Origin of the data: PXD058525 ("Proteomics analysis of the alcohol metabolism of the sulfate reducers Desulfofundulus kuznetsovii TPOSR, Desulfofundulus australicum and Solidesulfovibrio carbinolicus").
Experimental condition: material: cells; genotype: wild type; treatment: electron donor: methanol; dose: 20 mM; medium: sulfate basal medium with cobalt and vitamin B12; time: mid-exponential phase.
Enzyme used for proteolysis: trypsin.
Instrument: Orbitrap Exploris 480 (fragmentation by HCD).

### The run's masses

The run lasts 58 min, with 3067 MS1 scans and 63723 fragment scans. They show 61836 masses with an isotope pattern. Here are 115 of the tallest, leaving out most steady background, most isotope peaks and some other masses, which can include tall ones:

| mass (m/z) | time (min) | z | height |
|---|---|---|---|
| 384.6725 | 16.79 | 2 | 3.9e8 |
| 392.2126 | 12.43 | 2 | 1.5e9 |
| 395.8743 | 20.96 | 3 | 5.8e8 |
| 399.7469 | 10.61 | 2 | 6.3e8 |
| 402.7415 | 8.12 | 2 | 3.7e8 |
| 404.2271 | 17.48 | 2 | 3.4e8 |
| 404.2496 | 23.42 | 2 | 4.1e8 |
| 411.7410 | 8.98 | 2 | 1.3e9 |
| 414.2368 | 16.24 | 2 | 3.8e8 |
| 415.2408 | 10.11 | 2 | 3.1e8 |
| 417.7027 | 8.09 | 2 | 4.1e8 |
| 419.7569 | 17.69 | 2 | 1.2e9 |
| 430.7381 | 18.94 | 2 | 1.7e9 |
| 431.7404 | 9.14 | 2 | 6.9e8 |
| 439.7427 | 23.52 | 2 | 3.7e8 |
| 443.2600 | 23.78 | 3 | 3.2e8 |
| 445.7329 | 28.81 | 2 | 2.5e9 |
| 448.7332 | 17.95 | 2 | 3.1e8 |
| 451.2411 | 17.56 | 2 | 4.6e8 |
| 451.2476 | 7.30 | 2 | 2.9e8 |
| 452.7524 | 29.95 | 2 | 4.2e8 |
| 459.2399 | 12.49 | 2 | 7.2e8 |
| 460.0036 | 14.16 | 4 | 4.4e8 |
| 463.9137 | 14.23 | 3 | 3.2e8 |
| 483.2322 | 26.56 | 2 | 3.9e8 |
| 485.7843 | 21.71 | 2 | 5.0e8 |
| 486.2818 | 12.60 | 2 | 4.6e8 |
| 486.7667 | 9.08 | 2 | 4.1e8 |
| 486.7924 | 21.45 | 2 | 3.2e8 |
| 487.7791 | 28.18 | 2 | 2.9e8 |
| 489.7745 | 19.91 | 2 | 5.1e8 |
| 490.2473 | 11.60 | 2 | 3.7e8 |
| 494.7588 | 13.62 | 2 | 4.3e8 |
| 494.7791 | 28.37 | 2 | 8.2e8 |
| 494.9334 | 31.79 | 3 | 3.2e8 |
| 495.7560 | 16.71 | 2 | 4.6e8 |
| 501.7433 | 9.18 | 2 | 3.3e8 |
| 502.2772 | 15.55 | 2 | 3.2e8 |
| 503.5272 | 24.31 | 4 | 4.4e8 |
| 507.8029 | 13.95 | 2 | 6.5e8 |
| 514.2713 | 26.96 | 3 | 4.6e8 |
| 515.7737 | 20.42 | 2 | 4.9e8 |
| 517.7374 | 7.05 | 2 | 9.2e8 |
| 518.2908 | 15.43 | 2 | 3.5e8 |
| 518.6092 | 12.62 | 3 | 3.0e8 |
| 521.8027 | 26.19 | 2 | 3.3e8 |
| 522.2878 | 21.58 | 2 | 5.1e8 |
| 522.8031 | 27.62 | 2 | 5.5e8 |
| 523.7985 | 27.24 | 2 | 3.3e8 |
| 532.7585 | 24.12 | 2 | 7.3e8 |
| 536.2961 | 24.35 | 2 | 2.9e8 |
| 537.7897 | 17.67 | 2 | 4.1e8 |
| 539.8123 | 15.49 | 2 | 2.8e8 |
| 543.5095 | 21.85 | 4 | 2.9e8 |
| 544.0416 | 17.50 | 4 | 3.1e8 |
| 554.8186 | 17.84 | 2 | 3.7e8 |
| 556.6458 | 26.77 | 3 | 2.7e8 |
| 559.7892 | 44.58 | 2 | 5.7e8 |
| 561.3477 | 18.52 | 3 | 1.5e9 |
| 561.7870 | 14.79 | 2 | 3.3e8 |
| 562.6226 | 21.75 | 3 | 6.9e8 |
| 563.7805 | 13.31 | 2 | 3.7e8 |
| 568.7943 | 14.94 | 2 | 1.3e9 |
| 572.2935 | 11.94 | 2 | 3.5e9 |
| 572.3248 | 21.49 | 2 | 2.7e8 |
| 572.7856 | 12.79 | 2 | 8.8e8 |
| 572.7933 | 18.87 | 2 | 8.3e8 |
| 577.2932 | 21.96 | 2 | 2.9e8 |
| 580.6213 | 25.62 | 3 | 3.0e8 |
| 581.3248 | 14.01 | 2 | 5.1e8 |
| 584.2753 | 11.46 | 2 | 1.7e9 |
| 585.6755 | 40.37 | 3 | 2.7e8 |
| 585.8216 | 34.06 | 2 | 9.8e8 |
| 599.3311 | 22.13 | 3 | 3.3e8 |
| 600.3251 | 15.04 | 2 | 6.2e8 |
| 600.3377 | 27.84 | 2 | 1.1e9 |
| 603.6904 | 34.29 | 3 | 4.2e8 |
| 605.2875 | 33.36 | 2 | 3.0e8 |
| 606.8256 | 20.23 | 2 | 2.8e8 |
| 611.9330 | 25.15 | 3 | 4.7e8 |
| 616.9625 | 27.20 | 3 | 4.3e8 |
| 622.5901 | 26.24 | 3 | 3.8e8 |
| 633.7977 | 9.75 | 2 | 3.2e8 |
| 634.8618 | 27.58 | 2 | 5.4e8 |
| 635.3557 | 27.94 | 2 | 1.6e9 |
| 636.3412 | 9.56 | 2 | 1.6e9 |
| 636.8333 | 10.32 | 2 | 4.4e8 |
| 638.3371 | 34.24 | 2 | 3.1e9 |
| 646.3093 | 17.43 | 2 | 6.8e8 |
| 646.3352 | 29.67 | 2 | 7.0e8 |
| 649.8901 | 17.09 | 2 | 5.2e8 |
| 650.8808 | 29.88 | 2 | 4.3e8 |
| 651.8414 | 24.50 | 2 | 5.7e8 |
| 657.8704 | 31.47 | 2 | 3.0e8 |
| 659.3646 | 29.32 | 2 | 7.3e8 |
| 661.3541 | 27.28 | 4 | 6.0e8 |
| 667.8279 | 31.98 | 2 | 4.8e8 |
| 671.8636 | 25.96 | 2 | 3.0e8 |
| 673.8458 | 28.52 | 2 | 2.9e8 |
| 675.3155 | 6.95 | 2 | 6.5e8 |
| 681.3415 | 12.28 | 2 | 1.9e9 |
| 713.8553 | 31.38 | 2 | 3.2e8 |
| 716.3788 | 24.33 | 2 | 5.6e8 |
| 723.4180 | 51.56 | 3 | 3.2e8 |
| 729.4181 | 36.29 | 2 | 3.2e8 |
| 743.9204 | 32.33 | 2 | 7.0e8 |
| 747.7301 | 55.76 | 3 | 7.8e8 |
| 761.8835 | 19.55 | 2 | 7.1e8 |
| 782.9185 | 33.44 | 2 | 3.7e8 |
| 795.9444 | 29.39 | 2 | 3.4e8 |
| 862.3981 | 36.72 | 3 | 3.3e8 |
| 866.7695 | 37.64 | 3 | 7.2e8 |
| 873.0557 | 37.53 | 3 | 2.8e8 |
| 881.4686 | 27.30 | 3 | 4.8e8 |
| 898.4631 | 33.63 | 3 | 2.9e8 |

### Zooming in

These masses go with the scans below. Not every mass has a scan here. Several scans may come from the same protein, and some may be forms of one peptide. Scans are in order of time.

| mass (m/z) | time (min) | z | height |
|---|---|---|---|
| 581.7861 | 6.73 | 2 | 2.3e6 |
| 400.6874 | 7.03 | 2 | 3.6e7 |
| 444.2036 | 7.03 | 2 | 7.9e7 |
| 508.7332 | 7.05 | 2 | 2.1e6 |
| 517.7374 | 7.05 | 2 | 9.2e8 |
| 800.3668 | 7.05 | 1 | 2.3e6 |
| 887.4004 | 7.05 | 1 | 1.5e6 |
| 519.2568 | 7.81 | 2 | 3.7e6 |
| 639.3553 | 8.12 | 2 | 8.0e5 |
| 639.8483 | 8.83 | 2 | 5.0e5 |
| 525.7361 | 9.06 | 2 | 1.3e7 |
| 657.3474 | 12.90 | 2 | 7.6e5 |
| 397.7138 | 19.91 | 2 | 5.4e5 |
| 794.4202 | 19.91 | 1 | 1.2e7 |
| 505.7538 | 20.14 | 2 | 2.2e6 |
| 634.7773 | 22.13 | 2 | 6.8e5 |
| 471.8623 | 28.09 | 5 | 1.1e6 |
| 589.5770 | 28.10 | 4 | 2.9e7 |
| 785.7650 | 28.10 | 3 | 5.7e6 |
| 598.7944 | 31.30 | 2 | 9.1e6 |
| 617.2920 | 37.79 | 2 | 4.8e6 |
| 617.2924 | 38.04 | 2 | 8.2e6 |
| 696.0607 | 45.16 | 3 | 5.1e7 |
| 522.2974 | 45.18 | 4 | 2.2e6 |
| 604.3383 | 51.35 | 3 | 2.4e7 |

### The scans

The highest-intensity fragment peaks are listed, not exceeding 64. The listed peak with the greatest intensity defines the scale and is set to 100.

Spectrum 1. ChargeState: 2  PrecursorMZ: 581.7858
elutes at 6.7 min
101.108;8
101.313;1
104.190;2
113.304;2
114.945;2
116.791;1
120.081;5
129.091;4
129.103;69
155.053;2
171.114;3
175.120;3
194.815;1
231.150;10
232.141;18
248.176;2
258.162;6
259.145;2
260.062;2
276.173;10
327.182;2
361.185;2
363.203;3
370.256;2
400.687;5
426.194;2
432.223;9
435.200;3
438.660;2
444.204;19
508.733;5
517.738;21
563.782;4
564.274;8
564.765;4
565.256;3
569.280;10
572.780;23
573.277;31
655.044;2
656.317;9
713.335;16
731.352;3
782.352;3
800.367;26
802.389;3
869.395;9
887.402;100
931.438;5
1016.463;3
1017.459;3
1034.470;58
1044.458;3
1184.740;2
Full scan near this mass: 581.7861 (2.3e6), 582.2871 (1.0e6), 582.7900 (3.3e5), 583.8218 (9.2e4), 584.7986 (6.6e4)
Candidate: KFSSGSHAEGR - secure, 99%
Source protein: Adenylyl-sulfate reductase subunit alpha (aprA, A0A4P6HRV0, Solidesulfovibrio carbinolicus)
Labelled peaks:
101.108,a1
120.081,F immonium
175.120,y1
232.141,y2
248.176,a2
258.162,b2-H2O
259.145,b2-NH3
276.173,b2
361.185,y3
363.203,b3
400.687,y8^2+
432.223,y4
435.200,y9-H2O^2+
444.204,y9^2+
508.733,y10-H2O^2+
517.738,y10^2+
569.280,y5
572.780,precursor-H2O^2+
573.277,precursor-NH3^2+
656.317,y6
713.335,y7
731.352,b7
782.352,y8-H2O
800.367,y8
802.389,b8
869.395,y9-H2O
887.402,y9
931.438,b9
1016.463,y10-H2O
1017.459,y10-H2O isotope
1034.470,y10

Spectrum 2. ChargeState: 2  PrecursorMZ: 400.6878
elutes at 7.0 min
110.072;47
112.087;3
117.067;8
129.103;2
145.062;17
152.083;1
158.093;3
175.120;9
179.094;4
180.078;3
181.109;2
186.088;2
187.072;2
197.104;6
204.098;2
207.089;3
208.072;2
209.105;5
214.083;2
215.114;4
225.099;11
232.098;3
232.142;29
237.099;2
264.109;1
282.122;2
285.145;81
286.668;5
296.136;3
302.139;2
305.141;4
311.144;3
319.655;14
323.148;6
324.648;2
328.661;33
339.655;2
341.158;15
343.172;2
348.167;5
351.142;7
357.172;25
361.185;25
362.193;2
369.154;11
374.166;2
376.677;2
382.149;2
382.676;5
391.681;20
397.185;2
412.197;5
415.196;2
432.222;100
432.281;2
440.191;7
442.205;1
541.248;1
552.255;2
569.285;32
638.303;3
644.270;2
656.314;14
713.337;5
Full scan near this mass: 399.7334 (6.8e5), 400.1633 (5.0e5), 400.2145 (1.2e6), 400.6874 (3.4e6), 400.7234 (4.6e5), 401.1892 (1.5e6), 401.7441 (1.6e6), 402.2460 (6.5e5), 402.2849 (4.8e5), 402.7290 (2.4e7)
Compared with scan 1, this peptide measures about 362.20 Da lighter. Recurring here: that scan's y1, y2, y3, y4, y5, y6 and y7. Shifted by that mass: scan 1's b7 to 369.154 (b4 here), b8 to 440.191 (b5 here).
Candidate: SGSHAEGR - secure, 99%
Source protein: Adenylyl-sulfate reductase subunit alpha (aprA, A0A4P6HRV0, Solidesulfovibrio carbinolicus)
Labelled peaks:
110.072,H immonium
112.087,R-NH3 immonium
117.067,a2
145.062,b2
158.093,y1-NH3
175.120,y1
181.109,HA-CO internal
187.072,EG internal
197.104,SH-CO internal
204.098,a3
207.089,SH-H2O internal
209.105,HA internal
214.083,b3-H2O
215.114,y2-NH3
225.099,SH internal
232.142,y2
264.109,GSH-H2O internal
282.122,GSH internal
285.145,y5^2+
296.136,SHA internal
319.655,y6-H2O^2+
328.661,y6^2+
341.158,a4
343.172,y3-H2O
348.167,y7-H2O^2+
351.142,b4-H2O
357.172,y7^2+
361.185,y3
369.154,b4
391.681,precursor-H2O^2+
412.197,a5
415.196,y4-NH3
432.222,y4
440.191,b5
552.255,y5-NH3
569.285,y5
638.303,y6-H2O
656.314,y6
713.337,y7

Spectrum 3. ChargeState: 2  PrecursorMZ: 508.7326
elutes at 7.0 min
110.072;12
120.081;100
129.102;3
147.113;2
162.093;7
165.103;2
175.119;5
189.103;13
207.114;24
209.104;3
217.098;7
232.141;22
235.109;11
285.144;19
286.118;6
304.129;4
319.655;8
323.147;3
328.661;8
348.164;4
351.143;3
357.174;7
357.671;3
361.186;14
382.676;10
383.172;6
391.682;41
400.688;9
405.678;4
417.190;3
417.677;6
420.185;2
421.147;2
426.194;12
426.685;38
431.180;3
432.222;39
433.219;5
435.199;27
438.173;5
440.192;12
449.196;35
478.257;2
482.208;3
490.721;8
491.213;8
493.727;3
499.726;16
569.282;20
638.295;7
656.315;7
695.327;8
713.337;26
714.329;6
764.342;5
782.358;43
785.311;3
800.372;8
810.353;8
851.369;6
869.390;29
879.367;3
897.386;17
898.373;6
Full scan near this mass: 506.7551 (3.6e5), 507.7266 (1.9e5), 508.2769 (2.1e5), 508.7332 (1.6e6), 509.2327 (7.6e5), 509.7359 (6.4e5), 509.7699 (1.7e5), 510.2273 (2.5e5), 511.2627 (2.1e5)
Against scan 1, this peptide measures about 146.11 Da lighter. Shared peaks include that scan's y1, y2, y3, y4, y5, y6 and y7.
Candidate: FSS(-h2o)GSHAEGR - probable, 90%
Source protein: Adenylyl-sulfate reductase subunit alpha (aprA, A0A4P6HRV0, Solidesulfovibrio carbinolicus)
Labelled peaks:
110.072,H immonium
120.081,F immonium
175.119,y1
207.114,a2
209.104,HA internal
217.098,b2-H2O
232.141,y2
235.109,b2
285.144,y5^2+
286.118,b3-H2O
304.129,b3
319.655,y6-H2O^2+
328.661,y6^2+
348.164,y7-H2O^2+
351.143,S(-h2o)GSH internal
357.174,y7^2+
361.186,y3
382.676,y8-H2O^2+
383.172,y8-NH3^2+
391.682,y8^2+
426.194,y9-H2O^2+
426.685,y9-NH3^2+
432.222,y4
435.199,y9^2+
499.726,precursor-H2O^2+
569.282,y5
656.315,y6
695.327,y7-H2O
713.337,y7
764.342,y8-H2O
782.358,y8
869.390,y9

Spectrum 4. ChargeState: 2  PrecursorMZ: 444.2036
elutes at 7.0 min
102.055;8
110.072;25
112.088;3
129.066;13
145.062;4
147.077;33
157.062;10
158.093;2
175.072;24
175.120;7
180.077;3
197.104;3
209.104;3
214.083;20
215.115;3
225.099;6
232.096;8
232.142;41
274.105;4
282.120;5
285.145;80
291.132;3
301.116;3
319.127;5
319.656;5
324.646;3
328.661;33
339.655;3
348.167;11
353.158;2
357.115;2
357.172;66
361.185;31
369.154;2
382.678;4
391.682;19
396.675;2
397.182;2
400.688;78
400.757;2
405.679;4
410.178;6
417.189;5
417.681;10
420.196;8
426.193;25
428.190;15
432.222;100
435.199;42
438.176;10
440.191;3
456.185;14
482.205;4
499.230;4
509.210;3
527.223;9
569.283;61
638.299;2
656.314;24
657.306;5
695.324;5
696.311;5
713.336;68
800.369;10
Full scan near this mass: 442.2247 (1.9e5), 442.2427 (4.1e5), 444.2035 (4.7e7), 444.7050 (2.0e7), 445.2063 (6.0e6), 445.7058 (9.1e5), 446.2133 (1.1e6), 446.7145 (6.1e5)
Relative to scan 2, this peptide measures about 87.03 Da heavier. The two peak together, so the shorter may have broken off the longer in the ion source. Shared peaks include that scan's y3, y4, y5, y5^2+, y6, y6^2+, y7 and y7^2+. Moved by the same mass: that scan's b2 to 232.096 (b3 here), b4 to 456.185 (b5 here), b5 to 527.223 (b6 here).
Candidate: SSGSHAEGR - secure, 99%
Source protein: Adenylyl-sulfate reductase subunit alpha (aprA, A0A4P6HRV0, Solidesulfovibrio carbinolicus)
Labelled peaks:
102.055,E immonium
110.072,H immonium
112.088,R-NH3 immonium
145.062,SG internal
147.077,a2
157.062,b2-H2O
158.093,y1-NH3
175.072,b2
175.120,y1
197.104,SH-CO internal
209.104,HA internal
214.083,b3-H2O
215.115,y2-NH3
225.099,SH internal
232.096,b3
232.142,y2
282.120,GSH internal
285.145,y5^2+
291.132,a4
301.116,b4-H2O
319.127,b4
319.656,y6-H2O^2+
328.661,y6^2+
348.167,y7-H2O^2+
353.158,GSHA internal
357.172,y7^2+
361.185,y3
369.154,SGSH internal
391.682,y8-H2O^2+
400.688,y8^2+
428.190,a5
432.222,y4
435.199,precursor-H2O^2+
438.176,b5-H2O
456.185,b5
499.230,a6
509.210,b6-H2O
527.223,b6
569.283,y5
638.299,y6-H2O
656.314,y6
695.324,y7-H2O
696.311,y7-NH3
713.336,y7
800.369,y8

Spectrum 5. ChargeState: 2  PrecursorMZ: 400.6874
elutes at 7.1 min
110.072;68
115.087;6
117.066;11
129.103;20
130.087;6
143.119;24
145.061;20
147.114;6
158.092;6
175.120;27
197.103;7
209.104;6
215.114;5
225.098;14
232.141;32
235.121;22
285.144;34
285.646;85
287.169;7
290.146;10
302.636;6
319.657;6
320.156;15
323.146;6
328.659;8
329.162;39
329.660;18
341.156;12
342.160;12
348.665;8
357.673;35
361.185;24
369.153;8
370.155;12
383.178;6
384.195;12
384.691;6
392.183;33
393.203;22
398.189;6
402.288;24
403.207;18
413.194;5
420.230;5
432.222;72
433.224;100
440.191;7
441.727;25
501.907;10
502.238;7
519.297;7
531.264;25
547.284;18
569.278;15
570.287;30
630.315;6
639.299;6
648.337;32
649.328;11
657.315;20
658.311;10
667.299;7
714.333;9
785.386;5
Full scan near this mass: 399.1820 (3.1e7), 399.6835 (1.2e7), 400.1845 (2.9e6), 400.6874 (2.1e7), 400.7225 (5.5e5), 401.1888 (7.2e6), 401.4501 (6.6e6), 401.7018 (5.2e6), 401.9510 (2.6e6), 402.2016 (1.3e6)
The same precursor as scan 2 and at about the same time. Recurring here: scan 2's b5, y1, y2, y3, y4, y5, y5^2+ and y6^2+.
Candidate: SGSHAEGR - secure, 99%
Source protein: Adenylyl-sulfate reductase subunit alpha (aprA, A0A4P6HRV0, Solidesulfovibrio carbinolicus)
Labelled peaks:
110.072,H immonium
117.066,a2
145.061,b2
158.092,y1-NH3
175.120,y1
215.114,y2-NH3
232.141,y2
285.144,y5^2+
319.657,y6-H2O^2+
328.659,y6^2+
341.156,a4
361.185,y3
369.153,b4
432.222,y4
440.191,b5
569.278,y5

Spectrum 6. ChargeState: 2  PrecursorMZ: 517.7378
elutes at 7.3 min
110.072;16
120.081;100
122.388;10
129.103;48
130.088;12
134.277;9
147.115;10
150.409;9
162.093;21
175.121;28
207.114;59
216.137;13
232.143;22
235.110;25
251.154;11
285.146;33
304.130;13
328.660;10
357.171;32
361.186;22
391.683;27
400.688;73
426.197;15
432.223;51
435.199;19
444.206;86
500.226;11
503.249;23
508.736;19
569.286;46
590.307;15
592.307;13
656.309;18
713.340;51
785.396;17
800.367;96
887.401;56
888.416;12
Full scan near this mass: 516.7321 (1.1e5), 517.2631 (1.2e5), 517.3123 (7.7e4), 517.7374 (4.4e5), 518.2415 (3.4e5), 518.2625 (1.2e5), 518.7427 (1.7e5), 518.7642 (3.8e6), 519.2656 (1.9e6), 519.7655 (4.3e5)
Relative to scan 3, this peptide measures about 18.01 Da heavier. The peaks in common include scan 3's y3, y4, y5, y5^2+, y6, y6^2+, y7 and y7^2+. Shifted by that mass, divided by the ion's charge: that scan's y8 to 800.367, y8^2+ to 400.688, y9 to 887.401, y9^2+ to 444.206.
Candidate: FSSGSHAEGR - secure, 99%
Source protein: Adenylyl-sulfate reductase subunit alpha (aprA, A0A4P6HRV0, Solidesulfovibrio carbinolicus)
Labelled peaks:
110.072,H immonium
120.081,F immonium
175.121,y1
207.114,a2
232.143,y2
235.110,b2
285.146,y5^2+
304.130,b3-H2O
328.660,y6^2+
357.171,y7^2+
361.186,y3
391.683,y8-H2O^2+
400.688,y8^2+
432.223,y4
435.199,y9-H2O^2+
444.206,y9^2+
508.736,precursor-H2O^2+
569.286,y5
656.309,y6
713.340,y7
800.367,y8
887.401,y9

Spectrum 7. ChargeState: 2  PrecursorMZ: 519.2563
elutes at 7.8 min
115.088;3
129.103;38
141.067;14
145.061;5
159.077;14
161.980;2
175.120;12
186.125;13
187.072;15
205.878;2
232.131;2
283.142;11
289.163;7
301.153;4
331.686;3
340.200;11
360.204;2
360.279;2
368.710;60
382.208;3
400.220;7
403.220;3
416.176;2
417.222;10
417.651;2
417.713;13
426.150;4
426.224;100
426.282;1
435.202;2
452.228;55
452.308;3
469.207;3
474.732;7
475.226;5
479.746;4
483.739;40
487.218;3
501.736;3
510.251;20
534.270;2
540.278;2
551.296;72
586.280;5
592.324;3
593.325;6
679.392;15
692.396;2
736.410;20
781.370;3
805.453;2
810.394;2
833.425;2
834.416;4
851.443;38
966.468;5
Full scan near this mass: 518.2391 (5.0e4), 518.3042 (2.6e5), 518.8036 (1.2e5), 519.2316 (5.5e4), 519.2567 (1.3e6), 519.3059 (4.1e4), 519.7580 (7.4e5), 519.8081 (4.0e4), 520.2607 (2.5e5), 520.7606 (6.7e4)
Candidate: ADN(deam)GKVYNR - secure, 99%
Source protein: Adenylyl-sulfate reductase subunit alpha (aprA, A0A4P6HRV0, Solidesulfovibrio carbinolicus)
Labelled peaks:
159.077,a2
175.120,y1
186.125,GK internal
187.072,b2
289.163,y2
301.153,N(deam)GK internal
331.686,y5-NH3^2+
340.200,y5^2+
368.710,y6^2+
400.220,N(deam)GKV internal
417.713,y7-NH3^2+
426.224,y7^2+
435.202,y3-NH3
452.228,y3
469.207,b5-H2O
474.732,y8-H2O^2+
475.226,y8-NH3^2+
483.739,y8^2+
487.218,b5
510.251,precursor-H2O^2+
534.270,y4-NH3
551.296,y4
586.280,b6
679.392,y5
736.410,y6
834.416,y7-NH3
851.443,y7
966.468,y8

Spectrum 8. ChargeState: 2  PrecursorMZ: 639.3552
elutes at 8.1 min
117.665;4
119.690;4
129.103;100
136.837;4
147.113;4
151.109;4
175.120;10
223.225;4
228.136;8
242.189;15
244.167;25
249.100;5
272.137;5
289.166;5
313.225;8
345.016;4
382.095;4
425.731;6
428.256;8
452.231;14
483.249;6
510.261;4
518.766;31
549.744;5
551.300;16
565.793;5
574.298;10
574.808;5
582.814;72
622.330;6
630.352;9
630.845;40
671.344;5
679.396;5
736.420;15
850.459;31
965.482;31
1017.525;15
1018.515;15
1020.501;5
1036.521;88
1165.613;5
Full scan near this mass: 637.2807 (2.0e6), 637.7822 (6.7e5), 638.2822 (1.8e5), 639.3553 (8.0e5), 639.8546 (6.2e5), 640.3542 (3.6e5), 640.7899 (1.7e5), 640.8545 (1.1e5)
Compared with scan 7, this peptide measures about 240.20 Da heavier. Shared peaks include scan 7's y1, y2, y3, y4, y5 and y6.
Candidate: IKADNGKVYNR - secure, 99%
Source protein: Adenylyl-sulfate reductase subunit alpha (aprA, A0A4P6HRV0, Solidesulfovibrio carbinolicus)
Labelled peaks:
175.120,y1
242.189,b2
272.137,y2-NH3
289.166,y2
313.225,b3
425.731,y7^2+
428.256,b4
452.231,y3
483.249,y8^2+
510.261,y9-NH3^2+
518.766,y9^2+
551.300,y4
574.298,y10-NH3^2+
582.814,y10^2+
630.352,precursor-H2O^2+
630.845,precursor-NH3^2+
679.396,y5
736.420,y6
850.459,y7
965.482,y8
1018.515,y9-H2O
1036.521,y9

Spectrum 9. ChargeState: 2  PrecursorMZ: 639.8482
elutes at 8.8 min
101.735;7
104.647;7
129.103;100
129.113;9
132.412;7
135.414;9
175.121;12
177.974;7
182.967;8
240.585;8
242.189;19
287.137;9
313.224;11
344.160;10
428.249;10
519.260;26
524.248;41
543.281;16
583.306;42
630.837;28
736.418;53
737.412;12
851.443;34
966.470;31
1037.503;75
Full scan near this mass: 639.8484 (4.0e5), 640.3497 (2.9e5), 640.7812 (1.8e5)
Relative to scan 8, the neutral mass is about 0.99 Da heavier. Recurring here: that scan's b2, b3, b4, y1 and y6. Shifted by that mass, divided by the ion's charge: scan 8's y7 to 851.443, y8 to 966.470, y9 to 1037.503, y9^2+ to 519.260, y10^2+ to 583.306.
Candidate: IKADN(deam)GKVYNR - secure, 99%
Source protein: Adenylyl-sulfate reductase subunit alpha (aprA, A0A4P6HRV0, Solidesulfovibrio carbinolicus)
Labelled peaks:
129.113,R immonium
175.121,y1
242.189,b2
313.224,b3
428.249,b4
519.260,y9^2+
543.281,b5
583.306,y10^2+
630.837,precursor-H2O^2+
736.418,y6
851.443,y7
966.470,y8
1037.503,y9

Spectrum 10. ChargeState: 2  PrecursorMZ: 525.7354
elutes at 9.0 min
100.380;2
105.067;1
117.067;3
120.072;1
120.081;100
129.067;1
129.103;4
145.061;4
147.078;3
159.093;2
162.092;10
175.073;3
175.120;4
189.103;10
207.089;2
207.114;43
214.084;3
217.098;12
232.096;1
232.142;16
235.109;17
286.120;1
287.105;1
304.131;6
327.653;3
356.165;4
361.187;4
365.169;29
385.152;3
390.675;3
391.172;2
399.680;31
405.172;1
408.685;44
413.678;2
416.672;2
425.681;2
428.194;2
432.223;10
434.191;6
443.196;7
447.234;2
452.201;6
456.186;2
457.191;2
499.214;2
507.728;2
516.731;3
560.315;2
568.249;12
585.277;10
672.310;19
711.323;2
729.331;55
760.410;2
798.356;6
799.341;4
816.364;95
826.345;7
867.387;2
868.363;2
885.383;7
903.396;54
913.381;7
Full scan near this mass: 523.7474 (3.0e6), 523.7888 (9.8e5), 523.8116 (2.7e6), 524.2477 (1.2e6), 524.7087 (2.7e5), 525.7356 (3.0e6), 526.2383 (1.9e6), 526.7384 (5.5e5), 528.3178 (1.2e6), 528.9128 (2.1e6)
Relative to scan 6, the neutral mass is about 16.00 Da heavier. The peaks in common include scan 6's b2, y1, y2, y3 and y4. Shifted by that mass, divided by the ion's charge: scan 6's y5 to 585.277, y6 to 672.310, y7 to 729.331, y7^2+ to 365.169, y8 to 816.364.
Candidate: FSSGSH(ox)AEGR - probable, 90%
Source protein: Adenylyl-sulfate reductase subunit alpha (aprA, A0A4P6HRV0, Solidesulfovibrio carbinolicus)
Labelled peaks:
117.067,SG-CO internal
120.081,F immonium
145.061,SG internal
147.078,SS-CO internal
175.073,SS internal
175.120,y1
207.114,a2
214.084,SSG-H2O internal
217.098,b2-H2O
232.096,SSG internal
232.142,y2
235.109,b2
304.131,b3-H2O
327.653,y6-H2O^2+
356.165,y7-H2O^2+
361.187,y3
365.169,y7^2+
385.152,SGSH(ox) internal
399.680,y8-H2O^2+
408.685,y8^2+
432.223,y4
443.196,y9-H2O^2+
452.201,y9^2+
516.731,precursor-H2O^2+
568.249,y5-NH3
585.277,y5
672.310,y6
711.323,y7-H2O
729.331,y7
798.356,y8-H2O
799.341,y8-NH3
816.364,y8
885.383,y9-H2O
903.396,y9

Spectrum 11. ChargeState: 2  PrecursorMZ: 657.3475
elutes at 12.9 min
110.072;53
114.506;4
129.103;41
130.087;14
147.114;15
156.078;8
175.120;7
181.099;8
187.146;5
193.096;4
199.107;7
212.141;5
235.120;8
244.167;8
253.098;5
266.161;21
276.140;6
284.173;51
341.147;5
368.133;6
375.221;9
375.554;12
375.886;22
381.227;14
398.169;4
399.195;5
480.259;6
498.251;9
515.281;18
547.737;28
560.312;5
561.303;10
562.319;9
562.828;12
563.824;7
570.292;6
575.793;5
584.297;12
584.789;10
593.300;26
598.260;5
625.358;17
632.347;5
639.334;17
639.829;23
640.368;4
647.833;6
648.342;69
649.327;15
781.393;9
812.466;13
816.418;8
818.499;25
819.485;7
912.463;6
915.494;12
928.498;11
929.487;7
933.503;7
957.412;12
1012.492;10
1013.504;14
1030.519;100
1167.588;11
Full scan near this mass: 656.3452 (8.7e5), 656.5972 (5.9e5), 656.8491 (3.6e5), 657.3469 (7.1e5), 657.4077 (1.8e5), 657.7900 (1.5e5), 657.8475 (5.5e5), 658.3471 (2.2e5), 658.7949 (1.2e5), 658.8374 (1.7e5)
Candidate: QM(ox)VRWVVDHK - uncertain, 50%; or QMVRW(ox)VVDHK - outside chance, 5%; or something else - uncertain, 45%
Source protein: Adenylyl-sulfate reductase subunit alpha (aprA, A0A4P6HRV0, Solidesulfovibrio carbinolicus), if the peptide is right
Labelled peaks (first sequence):
110.072,H immonium
129.103,y1-H2O
130.087,y1-NH3
147.114,y1
266.161,y2-H2O
284.173,y2
399.195,y3
480.259,y4-H2O
584.297,b9^2+
584.789,y9-NH3^2+
648.342,precursor-H2O^2+
816.418,b6
915.494,b7
1012.492,b8-H2O
1013.504,b8-NH3
1030.519,b8
1167.588,b9

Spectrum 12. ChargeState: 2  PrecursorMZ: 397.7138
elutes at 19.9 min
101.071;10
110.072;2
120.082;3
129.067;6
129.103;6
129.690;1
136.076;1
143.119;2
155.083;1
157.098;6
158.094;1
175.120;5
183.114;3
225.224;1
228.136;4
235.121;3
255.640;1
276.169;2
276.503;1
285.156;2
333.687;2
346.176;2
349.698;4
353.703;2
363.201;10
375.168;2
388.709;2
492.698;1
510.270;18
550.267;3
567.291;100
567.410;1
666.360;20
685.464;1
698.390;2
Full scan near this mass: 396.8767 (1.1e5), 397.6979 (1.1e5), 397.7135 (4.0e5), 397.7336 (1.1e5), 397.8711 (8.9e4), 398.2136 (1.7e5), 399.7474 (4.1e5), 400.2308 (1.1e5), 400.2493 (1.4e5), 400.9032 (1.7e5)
Candidate: GAVGFSTR - secure, 99%
Source protein: Adenylyl-sulfate reductase subunit alpha (aprA, A0A4P6HRV0, Solidesulfovibrio carbinolicus)
Labelled peaks:
101.071,a2
120.082,F immonium
129.067,b2
129.103,VG-CO internal
157.098,VG internal
158.094,y1-NH3
175.120,y1
228.136,b3
255.640,y4^2+
276.169,y2
285.156,b4
333.687,y6^2+
346.176,y3-NH3
363.201,y3
388.709,precursor-H2O^2+
510.270,y4
550.267,y5-NH3
567.291,y5
666.360,y6

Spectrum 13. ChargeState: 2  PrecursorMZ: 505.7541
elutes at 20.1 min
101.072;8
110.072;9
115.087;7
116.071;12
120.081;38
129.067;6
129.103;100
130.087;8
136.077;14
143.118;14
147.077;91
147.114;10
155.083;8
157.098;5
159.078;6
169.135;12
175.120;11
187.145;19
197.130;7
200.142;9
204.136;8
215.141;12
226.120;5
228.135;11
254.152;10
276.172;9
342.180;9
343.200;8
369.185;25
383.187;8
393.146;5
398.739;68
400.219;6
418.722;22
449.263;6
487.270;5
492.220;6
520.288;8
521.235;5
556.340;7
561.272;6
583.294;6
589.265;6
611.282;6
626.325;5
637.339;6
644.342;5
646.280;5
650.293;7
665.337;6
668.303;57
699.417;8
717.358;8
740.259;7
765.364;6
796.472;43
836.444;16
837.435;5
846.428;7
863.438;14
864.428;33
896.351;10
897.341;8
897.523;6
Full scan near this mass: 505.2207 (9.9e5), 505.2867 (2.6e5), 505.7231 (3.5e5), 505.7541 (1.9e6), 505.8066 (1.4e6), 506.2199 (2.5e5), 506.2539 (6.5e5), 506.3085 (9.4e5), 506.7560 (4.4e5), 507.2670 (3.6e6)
Candidate: FKDGYGPVGA - secure, 99%
Source protein: Adenylyl-sulfate reductase subunit alpha (aprA, A0A4P6HRV0, Solidesulfovibrio carbinolicus)
Labelled peaks:
120.081,F immonium
129.067,y2-H2O
136.077,Y immonium
147.077,y2
228.135,y3-H2O
254.152,GPV internal
276.172,b2
343.200,y4
383.187,b7^2+
393.146,DGYG internal
400.219,y5
583.294,a5
611.282,b5
650.293,b6-H2O
668.303,b6
765.364,b7
846.428,b8-H2O
863.438,y9
864.428,b8

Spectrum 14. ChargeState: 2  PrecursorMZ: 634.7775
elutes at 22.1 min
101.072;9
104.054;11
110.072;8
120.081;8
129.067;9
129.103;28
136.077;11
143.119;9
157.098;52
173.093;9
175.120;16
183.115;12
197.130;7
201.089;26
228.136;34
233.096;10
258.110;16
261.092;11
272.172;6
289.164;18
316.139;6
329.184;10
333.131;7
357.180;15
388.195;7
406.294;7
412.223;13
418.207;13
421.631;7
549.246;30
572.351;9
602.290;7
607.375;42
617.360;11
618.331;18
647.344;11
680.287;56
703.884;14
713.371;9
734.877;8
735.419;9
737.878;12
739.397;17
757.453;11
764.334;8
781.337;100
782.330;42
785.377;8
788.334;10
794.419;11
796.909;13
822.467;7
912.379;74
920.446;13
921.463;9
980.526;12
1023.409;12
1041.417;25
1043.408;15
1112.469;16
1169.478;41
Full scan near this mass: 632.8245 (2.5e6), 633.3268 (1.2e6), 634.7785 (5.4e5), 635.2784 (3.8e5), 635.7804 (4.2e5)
Candidate: VGAEMTMMENR - secure, 99%
Source protein: Adenylyl-sulfate reductase subunit alpha (aprA, A0A4P6HRV0, Solidesulfovibrio carbinolicus)
Labelled peaks:
101.072,GA-CO internal
104.054,M immonium
129.067,GA internal
129.103,a2
157.098,b2
173.093,AE-CO internal
175.120,y1
201.089,AE internal
228.136,b3
233.096,MT internal
258.110,GAE internal
261.092,EM internal
289.164,y2
329.184,a4
357.180,b4
418.207,y3
549.246,y4
680.287,y5
781.337,y6
912.379,y7
1023.409,y8-H2O
1041.417,y8
1112.469,y9
1169.478,y10

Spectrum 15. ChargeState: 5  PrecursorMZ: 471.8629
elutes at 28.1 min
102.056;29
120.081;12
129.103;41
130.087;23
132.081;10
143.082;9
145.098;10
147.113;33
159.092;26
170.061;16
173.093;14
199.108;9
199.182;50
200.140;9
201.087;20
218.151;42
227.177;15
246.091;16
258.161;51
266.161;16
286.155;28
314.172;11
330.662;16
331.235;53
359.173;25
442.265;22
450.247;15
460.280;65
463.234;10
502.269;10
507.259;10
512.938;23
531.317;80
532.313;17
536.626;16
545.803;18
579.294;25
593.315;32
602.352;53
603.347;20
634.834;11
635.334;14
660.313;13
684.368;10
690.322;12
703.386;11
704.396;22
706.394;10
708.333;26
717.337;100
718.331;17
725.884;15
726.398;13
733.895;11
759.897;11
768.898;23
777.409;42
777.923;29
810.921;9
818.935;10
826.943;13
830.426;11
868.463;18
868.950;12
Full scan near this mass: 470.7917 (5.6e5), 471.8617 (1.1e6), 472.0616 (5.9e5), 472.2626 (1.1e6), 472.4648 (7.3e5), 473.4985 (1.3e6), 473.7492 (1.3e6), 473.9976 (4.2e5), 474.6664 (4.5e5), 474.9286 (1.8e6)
Candidate: WVVDHKDFKPTLSVTAAELAK - secure, 99%
Source protein: Adenylyl-sulfate reductase subunit alpha (aprA, A0A4P6HRV0, Solidesulfovibrio carbinolicus)
Labelled peaks:
102.056,E immonium
120.081,F immonium
129.103,y1-H2O
130.087,y1-NH3
143.082,AA internal
145.098,TA-CO internal
147.113,y1
159.092,W immonium
173.093,TA internal
199.108,PT internal
200.140,y2-H2O
201.087,AE internal
218.151,y2
258.161,a2
266.161,y5^2+
286.155,b2
314.172,VVD internal
331.235,y3
442.265,y4-H2O
460.280,y4
531.317,y5
602.352,y6
733.895,b12^2+
768.898,b13-NH3^2+
777.409,b13^2+
826.943,b14^2+
868.463,b15-H2O^2+
868.950,b15-NH3^2+
Probable second peptide in the scan: KMYGILEEQFR (3+), giving y3 450.247, y4 579.294, b5 593.315, b6 706.394, y5 708.333

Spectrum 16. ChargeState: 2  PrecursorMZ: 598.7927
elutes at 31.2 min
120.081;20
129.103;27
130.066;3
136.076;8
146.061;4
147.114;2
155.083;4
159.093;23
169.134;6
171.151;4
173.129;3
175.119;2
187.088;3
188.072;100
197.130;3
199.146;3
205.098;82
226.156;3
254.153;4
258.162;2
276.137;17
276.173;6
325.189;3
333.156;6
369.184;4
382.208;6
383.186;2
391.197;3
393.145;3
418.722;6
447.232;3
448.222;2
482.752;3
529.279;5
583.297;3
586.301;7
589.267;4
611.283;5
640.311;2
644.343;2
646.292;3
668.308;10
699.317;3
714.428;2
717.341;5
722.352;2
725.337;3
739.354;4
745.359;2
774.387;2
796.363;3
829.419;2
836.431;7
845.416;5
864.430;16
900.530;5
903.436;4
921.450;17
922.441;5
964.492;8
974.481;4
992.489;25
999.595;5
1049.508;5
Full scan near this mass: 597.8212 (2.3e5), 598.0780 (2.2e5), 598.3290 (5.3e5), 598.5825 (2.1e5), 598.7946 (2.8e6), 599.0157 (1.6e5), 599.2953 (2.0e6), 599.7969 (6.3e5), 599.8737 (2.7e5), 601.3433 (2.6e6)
Compared with scan 13, the neutral mass is about 186.08 Da heavier. The peaks in common include that scan's b2, b5, b6, b7^2+ and b8. Shifted by that mass: scan 13's y2 to 333.156 (y3 here), y4 to 529.279 (y5 here), y5 to 586.301 (y6 here), y9 to 1049.508 (y10 here).
Candidate: FKDGYGPVGAW - secure, 99%
Source protein: Adenylyl-sulfate reductase subunit alpha (aprA, A0A4P6HRV0, Solidesulfovibrio carbinolicus)
Labelled peaks:
120.081,F immonium
136.076,Y immonium
155.083,GP internal
159.093,W immonium
169.134,PV-CO internal
187.088,y1-H2O
197.130,PV internal
205.098,y1
254.153,GPV internal
258.162,b2-H2O
276.137,y2
276.173,b2
325.189,PVGA internal
333.156,y3
383.186,b7^2+
391.197,b3
393.145,DGYG internal
448.222,b4
529.279,y5
586.301,y6
611.283,b5
640.311,a6
668.308,b6
836.431,a8
864.430,b8
903.436,b9-H2O
921.450,b9
964.492,a10
974.481,b10-H2O
992.489,b10
1049.508,y10

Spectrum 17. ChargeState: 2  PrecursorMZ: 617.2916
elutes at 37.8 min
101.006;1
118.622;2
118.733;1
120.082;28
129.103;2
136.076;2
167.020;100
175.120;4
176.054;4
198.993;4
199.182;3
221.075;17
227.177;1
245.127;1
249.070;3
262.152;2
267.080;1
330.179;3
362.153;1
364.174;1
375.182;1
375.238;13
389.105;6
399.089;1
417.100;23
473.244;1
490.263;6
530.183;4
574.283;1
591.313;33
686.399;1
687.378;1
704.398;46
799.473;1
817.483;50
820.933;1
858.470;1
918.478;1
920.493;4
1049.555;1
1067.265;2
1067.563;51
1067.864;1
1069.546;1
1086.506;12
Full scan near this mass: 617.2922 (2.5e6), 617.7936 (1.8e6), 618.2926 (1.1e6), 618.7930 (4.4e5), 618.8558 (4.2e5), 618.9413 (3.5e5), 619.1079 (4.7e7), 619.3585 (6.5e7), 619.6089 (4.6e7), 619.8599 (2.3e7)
Candidate: not identified

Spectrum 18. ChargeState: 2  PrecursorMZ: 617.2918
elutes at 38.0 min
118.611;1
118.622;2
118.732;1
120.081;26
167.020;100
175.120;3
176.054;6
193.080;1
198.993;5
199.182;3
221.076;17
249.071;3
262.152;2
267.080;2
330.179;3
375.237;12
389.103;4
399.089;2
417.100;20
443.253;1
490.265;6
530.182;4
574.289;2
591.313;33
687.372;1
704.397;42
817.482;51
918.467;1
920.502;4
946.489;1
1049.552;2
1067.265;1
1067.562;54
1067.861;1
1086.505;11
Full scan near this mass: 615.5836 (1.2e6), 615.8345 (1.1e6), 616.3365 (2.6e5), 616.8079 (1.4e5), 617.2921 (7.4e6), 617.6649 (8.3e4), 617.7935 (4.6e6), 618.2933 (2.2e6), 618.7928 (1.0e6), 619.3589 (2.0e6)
Candidate: no reliable match

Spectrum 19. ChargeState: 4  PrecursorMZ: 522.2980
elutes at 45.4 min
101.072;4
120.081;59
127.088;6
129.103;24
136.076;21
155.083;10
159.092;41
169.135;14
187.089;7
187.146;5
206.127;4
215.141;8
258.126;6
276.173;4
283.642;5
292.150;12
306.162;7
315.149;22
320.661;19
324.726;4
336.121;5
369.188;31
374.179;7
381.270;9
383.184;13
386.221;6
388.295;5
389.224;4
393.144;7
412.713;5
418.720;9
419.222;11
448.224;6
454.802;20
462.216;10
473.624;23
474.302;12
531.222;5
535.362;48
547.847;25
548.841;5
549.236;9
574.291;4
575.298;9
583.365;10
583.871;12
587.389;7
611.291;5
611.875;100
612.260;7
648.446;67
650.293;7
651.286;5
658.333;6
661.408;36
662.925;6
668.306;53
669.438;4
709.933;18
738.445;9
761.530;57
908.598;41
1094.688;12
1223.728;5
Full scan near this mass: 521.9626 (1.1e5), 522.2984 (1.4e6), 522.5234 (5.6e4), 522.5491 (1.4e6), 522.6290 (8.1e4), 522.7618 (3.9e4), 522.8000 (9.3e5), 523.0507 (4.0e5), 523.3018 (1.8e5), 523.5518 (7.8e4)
Against scan 16, this peptide measures about 889.59 Da heavier. Shared peaks include scan 16's b2, b4, b5, b6 and b7^2+. Shifted by that mass: scan 16's y1 to 1094.688 (y8 here).
Candidate: FKDGYGPVGAWFLLFK(me3)AK - probable, 85%; or something else - outside chance, 15%
Source protein: Adenylyl-sulfate reductase subunit alpha (aprA, A0A4P6HRV0, Solidesulfovibrio carbinolicus)
Labelled peaks:
120.081,F immonium
127.088,GP-CO internal
129.103,y1-H2O
136.076,Y immonium
155.083,GP internal
159.092,W immonium
258.126,AW internal
276.173,b2
315.149,GAW internal
324.726,y5^2+
336.121,DGY internal
374.179,b7-H2O^2+
381.270,y6^2+
383.184,b7^2+
388.295,y3
393.144,DGYG internal
448.224,b4
454.802,y7^2+
462.216,GAWF internal
473.624,y12^3+
535.362,y4
547.847,y8^2+
583.365,y9^2+
583.871,y9^2+ isotope
611.291,b5
611.875,y10^2+
648.446,y5
650.293,b6-H2O
651.286,b6-NH3
658.333,PVGAWF internal
661.408,y11^2+
668.306,b6
709.933,y12^2+
738.445,y13^2+
761.530,y6
908.598,y7
1094.688,y8

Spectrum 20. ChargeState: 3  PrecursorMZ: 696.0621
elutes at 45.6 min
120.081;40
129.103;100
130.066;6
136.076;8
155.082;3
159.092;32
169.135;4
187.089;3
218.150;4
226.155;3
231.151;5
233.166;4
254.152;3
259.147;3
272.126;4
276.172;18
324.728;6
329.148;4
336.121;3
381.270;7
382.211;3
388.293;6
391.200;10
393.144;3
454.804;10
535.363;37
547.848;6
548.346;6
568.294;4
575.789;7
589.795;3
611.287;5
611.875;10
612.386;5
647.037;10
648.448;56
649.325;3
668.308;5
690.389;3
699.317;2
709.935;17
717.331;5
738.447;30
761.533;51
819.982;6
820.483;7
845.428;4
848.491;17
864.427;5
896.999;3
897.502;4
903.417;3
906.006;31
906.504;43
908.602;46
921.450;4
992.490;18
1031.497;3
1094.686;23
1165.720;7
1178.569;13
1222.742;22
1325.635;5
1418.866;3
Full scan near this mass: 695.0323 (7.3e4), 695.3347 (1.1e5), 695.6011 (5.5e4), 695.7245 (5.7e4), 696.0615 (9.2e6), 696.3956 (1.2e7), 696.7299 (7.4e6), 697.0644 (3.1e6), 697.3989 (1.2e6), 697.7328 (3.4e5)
Same neutral mass as scan 19, in a different charge state and at about the same time. The peaks in common include that scan's y6^2+, y7, y7^2+, y8, y8^2+, y10^2+, y12^2+ and y13^2+.
Candidate: FKDGYGPVGAWFLLFK(me3)AK - probable, 90%
Source protein: Adenylyl-sulfate reductase subunit alpha (aprA, A0A4P6HRV0, Solidesulfovibrio carbinolicus)
Labelled peaks:
120.081,F immonium
129.103,y1-H2O
136.076,Y immonium
155.082,GP internal
159.092,W immonium
218.150,y2
254.152,GPV internal
259.147,b2-NH3
276.172,b2
324.728,y5^2+
336.121,DGY internal
381.270,y6^2+
388.293,y3
391.200,b3
393.144,DGYG internal
454.804,y7^2+
535.363,y4
547.848,y8^2+
548.346,y8^2+ isotope
589.795,b11^2+
611.287,b5
611.875,y10^2+
647.037,y17^3+
648.448,y5
668.308,b6
690.389,precursor-NH3^3+
709.935,y12^2+
738.447,y13^2+
761.533,y6
819.982,y14^2+
820.483,y14^2+ isotope
848.491,y15^2+
864.427,b8
896.999,y16-H2O^2+
897.502,y16-H2O^2+ isotope
906.006,y16^2+
906.504,y16^2+ isotope
908.602,y7
921.450,b9
992.490,b10
1094.686,y8
1165.720,y9
1178.569,b11
1222.742,y10
1325.635,b12
1418.866,y12

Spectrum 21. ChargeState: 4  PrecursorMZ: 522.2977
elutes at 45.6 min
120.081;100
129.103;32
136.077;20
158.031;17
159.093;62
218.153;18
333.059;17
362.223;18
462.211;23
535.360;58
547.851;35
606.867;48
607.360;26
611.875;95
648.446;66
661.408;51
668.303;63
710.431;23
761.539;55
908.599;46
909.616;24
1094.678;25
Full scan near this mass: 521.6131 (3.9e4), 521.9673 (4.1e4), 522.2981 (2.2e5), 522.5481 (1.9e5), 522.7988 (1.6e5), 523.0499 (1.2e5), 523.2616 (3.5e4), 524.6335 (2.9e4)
The same precursor as scan 19 and at about the same time. Shared peaks include scan 19's y4, y5, y6, y7, y8, y8^2+, y10^2+ and y11^2+.
Candidate: FKDGYGPVGAWFLLFK(me3)AK - probable, 85%; or something else - outside chance, 15%
Source protein: Adenylyl-sulfate reductase subunit alpha (aprA, A0A4P6HRV0, Solidesulfovibrio carbinolicus)
Labelled peaks:
120.081,F immonium
129.103,y1-H2O
136.077,Y immonium
159.093,W immonium
218.153,y2
462.211,GAWF internal
535.360,y4
547.851,y8^2+
611.875,y10^2+
648.446,y5
661.408,y11^2+
668.303,b6
761.539,y6
908.599,y7
1094.678,y8

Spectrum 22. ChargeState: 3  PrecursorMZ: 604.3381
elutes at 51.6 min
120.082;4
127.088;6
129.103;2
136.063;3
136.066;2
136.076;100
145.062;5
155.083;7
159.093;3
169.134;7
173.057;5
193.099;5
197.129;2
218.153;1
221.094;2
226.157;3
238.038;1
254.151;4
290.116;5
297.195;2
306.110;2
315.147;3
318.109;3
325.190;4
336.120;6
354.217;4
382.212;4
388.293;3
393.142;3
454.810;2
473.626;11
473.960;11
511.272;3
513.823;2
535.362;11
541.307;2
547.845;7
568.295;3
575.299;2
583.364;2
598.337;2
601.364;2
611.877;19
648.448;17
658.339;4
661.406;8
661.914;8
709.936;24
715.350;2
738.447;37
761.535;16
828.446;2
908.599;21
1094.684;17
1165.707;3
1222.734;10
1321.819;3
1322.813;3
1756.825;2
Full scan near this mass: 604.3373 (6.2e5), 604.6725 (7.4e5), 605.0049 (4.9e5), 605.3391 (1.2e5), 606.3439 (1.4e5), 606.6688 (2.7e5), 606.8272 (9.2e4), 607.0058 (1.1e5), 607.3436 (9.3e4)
Compared with scan 21, the neutral mass is about 275.17 Da lighter. The peaks in common include scan 21's y4, y5, y6, y7, y8, y8^2+, y10^2+ and y11^2+. Shifted by that mass: that scan's b6 to 393.142 (b4 here).
Candidate: DGYGPVGAWFLLFK(me3)AK - probable, 90%
Source protein: Adenylyl-sulfate reductase subunit alpha (aprA, A0A4P6HRV0, Solidesulfovibrio carbinolicus)
Labelled peaks:
120.082,F immonium
127.088,GP-CO internal
129.103,y1-H2O
136.076,Y immonium
145.062,a2
155.083,GP internal
159.093,W immonium
169.134,PV-CO internal
173.057,b2
193.099,GY-CO internal
197.129,PV internal
218.153,y2
221.094,GY internal
254.151,GPV internal
315.147,GAW internal
318.109,b3-H2O
325.190,PVGA internal
336.120,b3
388.293,y3
393.142,b4
454.810,y7^2+
511.272,PVGAW internal
535.362,y4
547.845,y8^2+
583.364,y9^2+
598.337,precursor-H2O^3+
611.877,y10^2+
648.448,y5
658.339,PVGAWF internal
661.406,y11^2+
709.936,y12^2+
738.447,y13^2+
761.535,y6
908.599,y7
1094.684,y8
1165.707,y9
1222.734,y10
1321.819,y11
1322.813,y11 isotope

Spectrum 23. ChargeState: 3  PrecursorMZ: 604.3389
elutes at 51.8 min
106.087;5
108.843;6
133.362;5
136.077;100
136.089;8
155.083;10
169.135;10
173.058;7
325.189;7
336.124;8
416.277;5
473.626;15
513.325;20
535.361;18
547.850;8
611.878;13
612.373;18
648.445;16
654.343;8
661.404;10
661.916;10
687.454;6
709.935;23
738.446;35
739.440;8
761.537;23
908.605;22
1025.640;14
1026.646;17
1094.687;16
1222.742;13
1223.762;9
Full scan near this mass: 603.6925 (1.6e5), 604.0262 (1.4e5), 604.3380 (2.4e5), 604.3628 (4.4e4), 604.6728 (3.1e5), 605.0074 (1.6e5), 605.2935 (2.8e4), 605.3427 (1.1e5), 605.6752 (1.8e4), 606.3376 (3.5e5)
The same precursor as scan 22 and at about the same time. Shared peaks include scan 22's y7, y8, y8^2+, y10, y10^2+, y11^2+, y12^2+ and y13^2+.
Candidate: DGYGPVGAWFLLFK(me3)AK - favoured, 75%; or DGYGPVGAWFLLFKAK(me3) - outside chance, 10%; or something else - outside chance, 15%
Source protein: Adenylyl-sulfate reductase subunit alpha (aprA, A0A4P6HRV0, Solidesulfovibrio carbinolicus)
Labelled peaks (first sequence):
136.077,Y immonium
155.083,GP internal
173.058,b2
325.189,PVGA internal
336.124,b3
535.361,y4
547.850,y8^2+
611.878,y10^2+
648.445,y5
661.404,y11^2+
709.935,y12^2+
738.446,y13^2+
761.537,y6
908.605,y7
1094.687,y8
1222.742,y10

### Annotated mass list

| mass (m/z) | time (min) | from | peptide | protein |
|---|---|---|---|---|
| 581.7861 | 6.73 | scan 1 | KFSSGSHAEGR | aprA |
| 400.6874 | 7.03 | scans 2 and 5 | SGSHAEGR | aprA |
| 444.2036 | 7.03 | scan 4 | SSGSHAEGR | aprA |
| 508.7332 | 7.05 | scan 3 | FSS(-h2o)GSHAEGR | aprA |
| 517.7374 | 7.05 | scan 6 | FSSGSHAEGR | aprA |
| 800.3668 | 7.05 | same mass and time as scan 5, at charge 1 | SGSHAEGR | aprA |
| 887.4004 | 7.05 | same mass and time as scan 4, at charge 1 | SSGSHAEGR | aprA |
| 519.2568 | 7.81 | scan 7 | ADN(deam)GKVYNR | aprA |
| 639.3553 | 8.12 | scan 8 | IKADNGKVYNR | aprA |
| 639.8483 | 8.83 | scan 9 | IKADN(deam)GKVYNR | aprA |
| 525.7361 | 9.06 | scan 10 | FSSGSH(ox)AEGR | aprA |
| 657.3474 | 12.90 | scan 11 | QM(ox)VRWVVDHK (uncertain) | aprA, if the peptide is right |
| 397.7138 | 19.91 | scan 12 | GAVGFSTR | aprA |
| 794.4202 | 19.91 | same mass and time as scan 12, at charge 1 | GAVGFSTR | aprA |
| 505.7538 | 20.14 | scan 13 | FKDGYGPVGA | aprA |
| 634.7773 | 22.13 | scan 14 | VGAEMTMMENR | aprA |
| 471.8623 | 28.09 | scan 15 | WVVDHKDFKPTLSVTAAELAK | aprA |
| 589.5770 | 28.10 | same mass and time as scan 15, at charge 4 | WVVDHKDFKPTLSVTAAELAK | aprA |
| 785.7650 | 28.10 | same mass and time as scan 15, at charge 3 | WVVDHKDFKPTLSVTAAELAK | aprA |
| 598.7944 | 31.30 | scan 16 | FKDGYGPVGAW | aprA |
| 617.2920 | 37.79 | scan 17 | not assigned | - |
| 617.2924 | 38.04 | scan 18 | not assigned | - |
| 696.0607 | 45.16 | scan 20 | FKDGYGPVGAWFLLFK(me3)AK | aprA |
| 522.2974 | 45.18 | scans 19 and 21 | FKDGYGPVGAWFLLFK(me3)AK | aprA |
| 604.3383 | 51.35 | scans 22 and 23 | DGYGPVGAWFLLFK(me3)AK | aprA |

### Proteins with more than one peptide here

- Scans 1, 2, 3, 4, 5, 6, 7, 8, 9, 10, 12, 13, 14, 15, 16, 19, 20, 21, 22 and 23: 13 peptides of Adenylyl-sulfate reductase subunit alpha (aprA, A0A4P6HRV0, Solidesulfovibrio carbinolicus). These scans cover residues 208-215, 267-277, 283-300, 440-450, 470-480 and 489-509 of its 666 residues. Scan 11 may belong here too.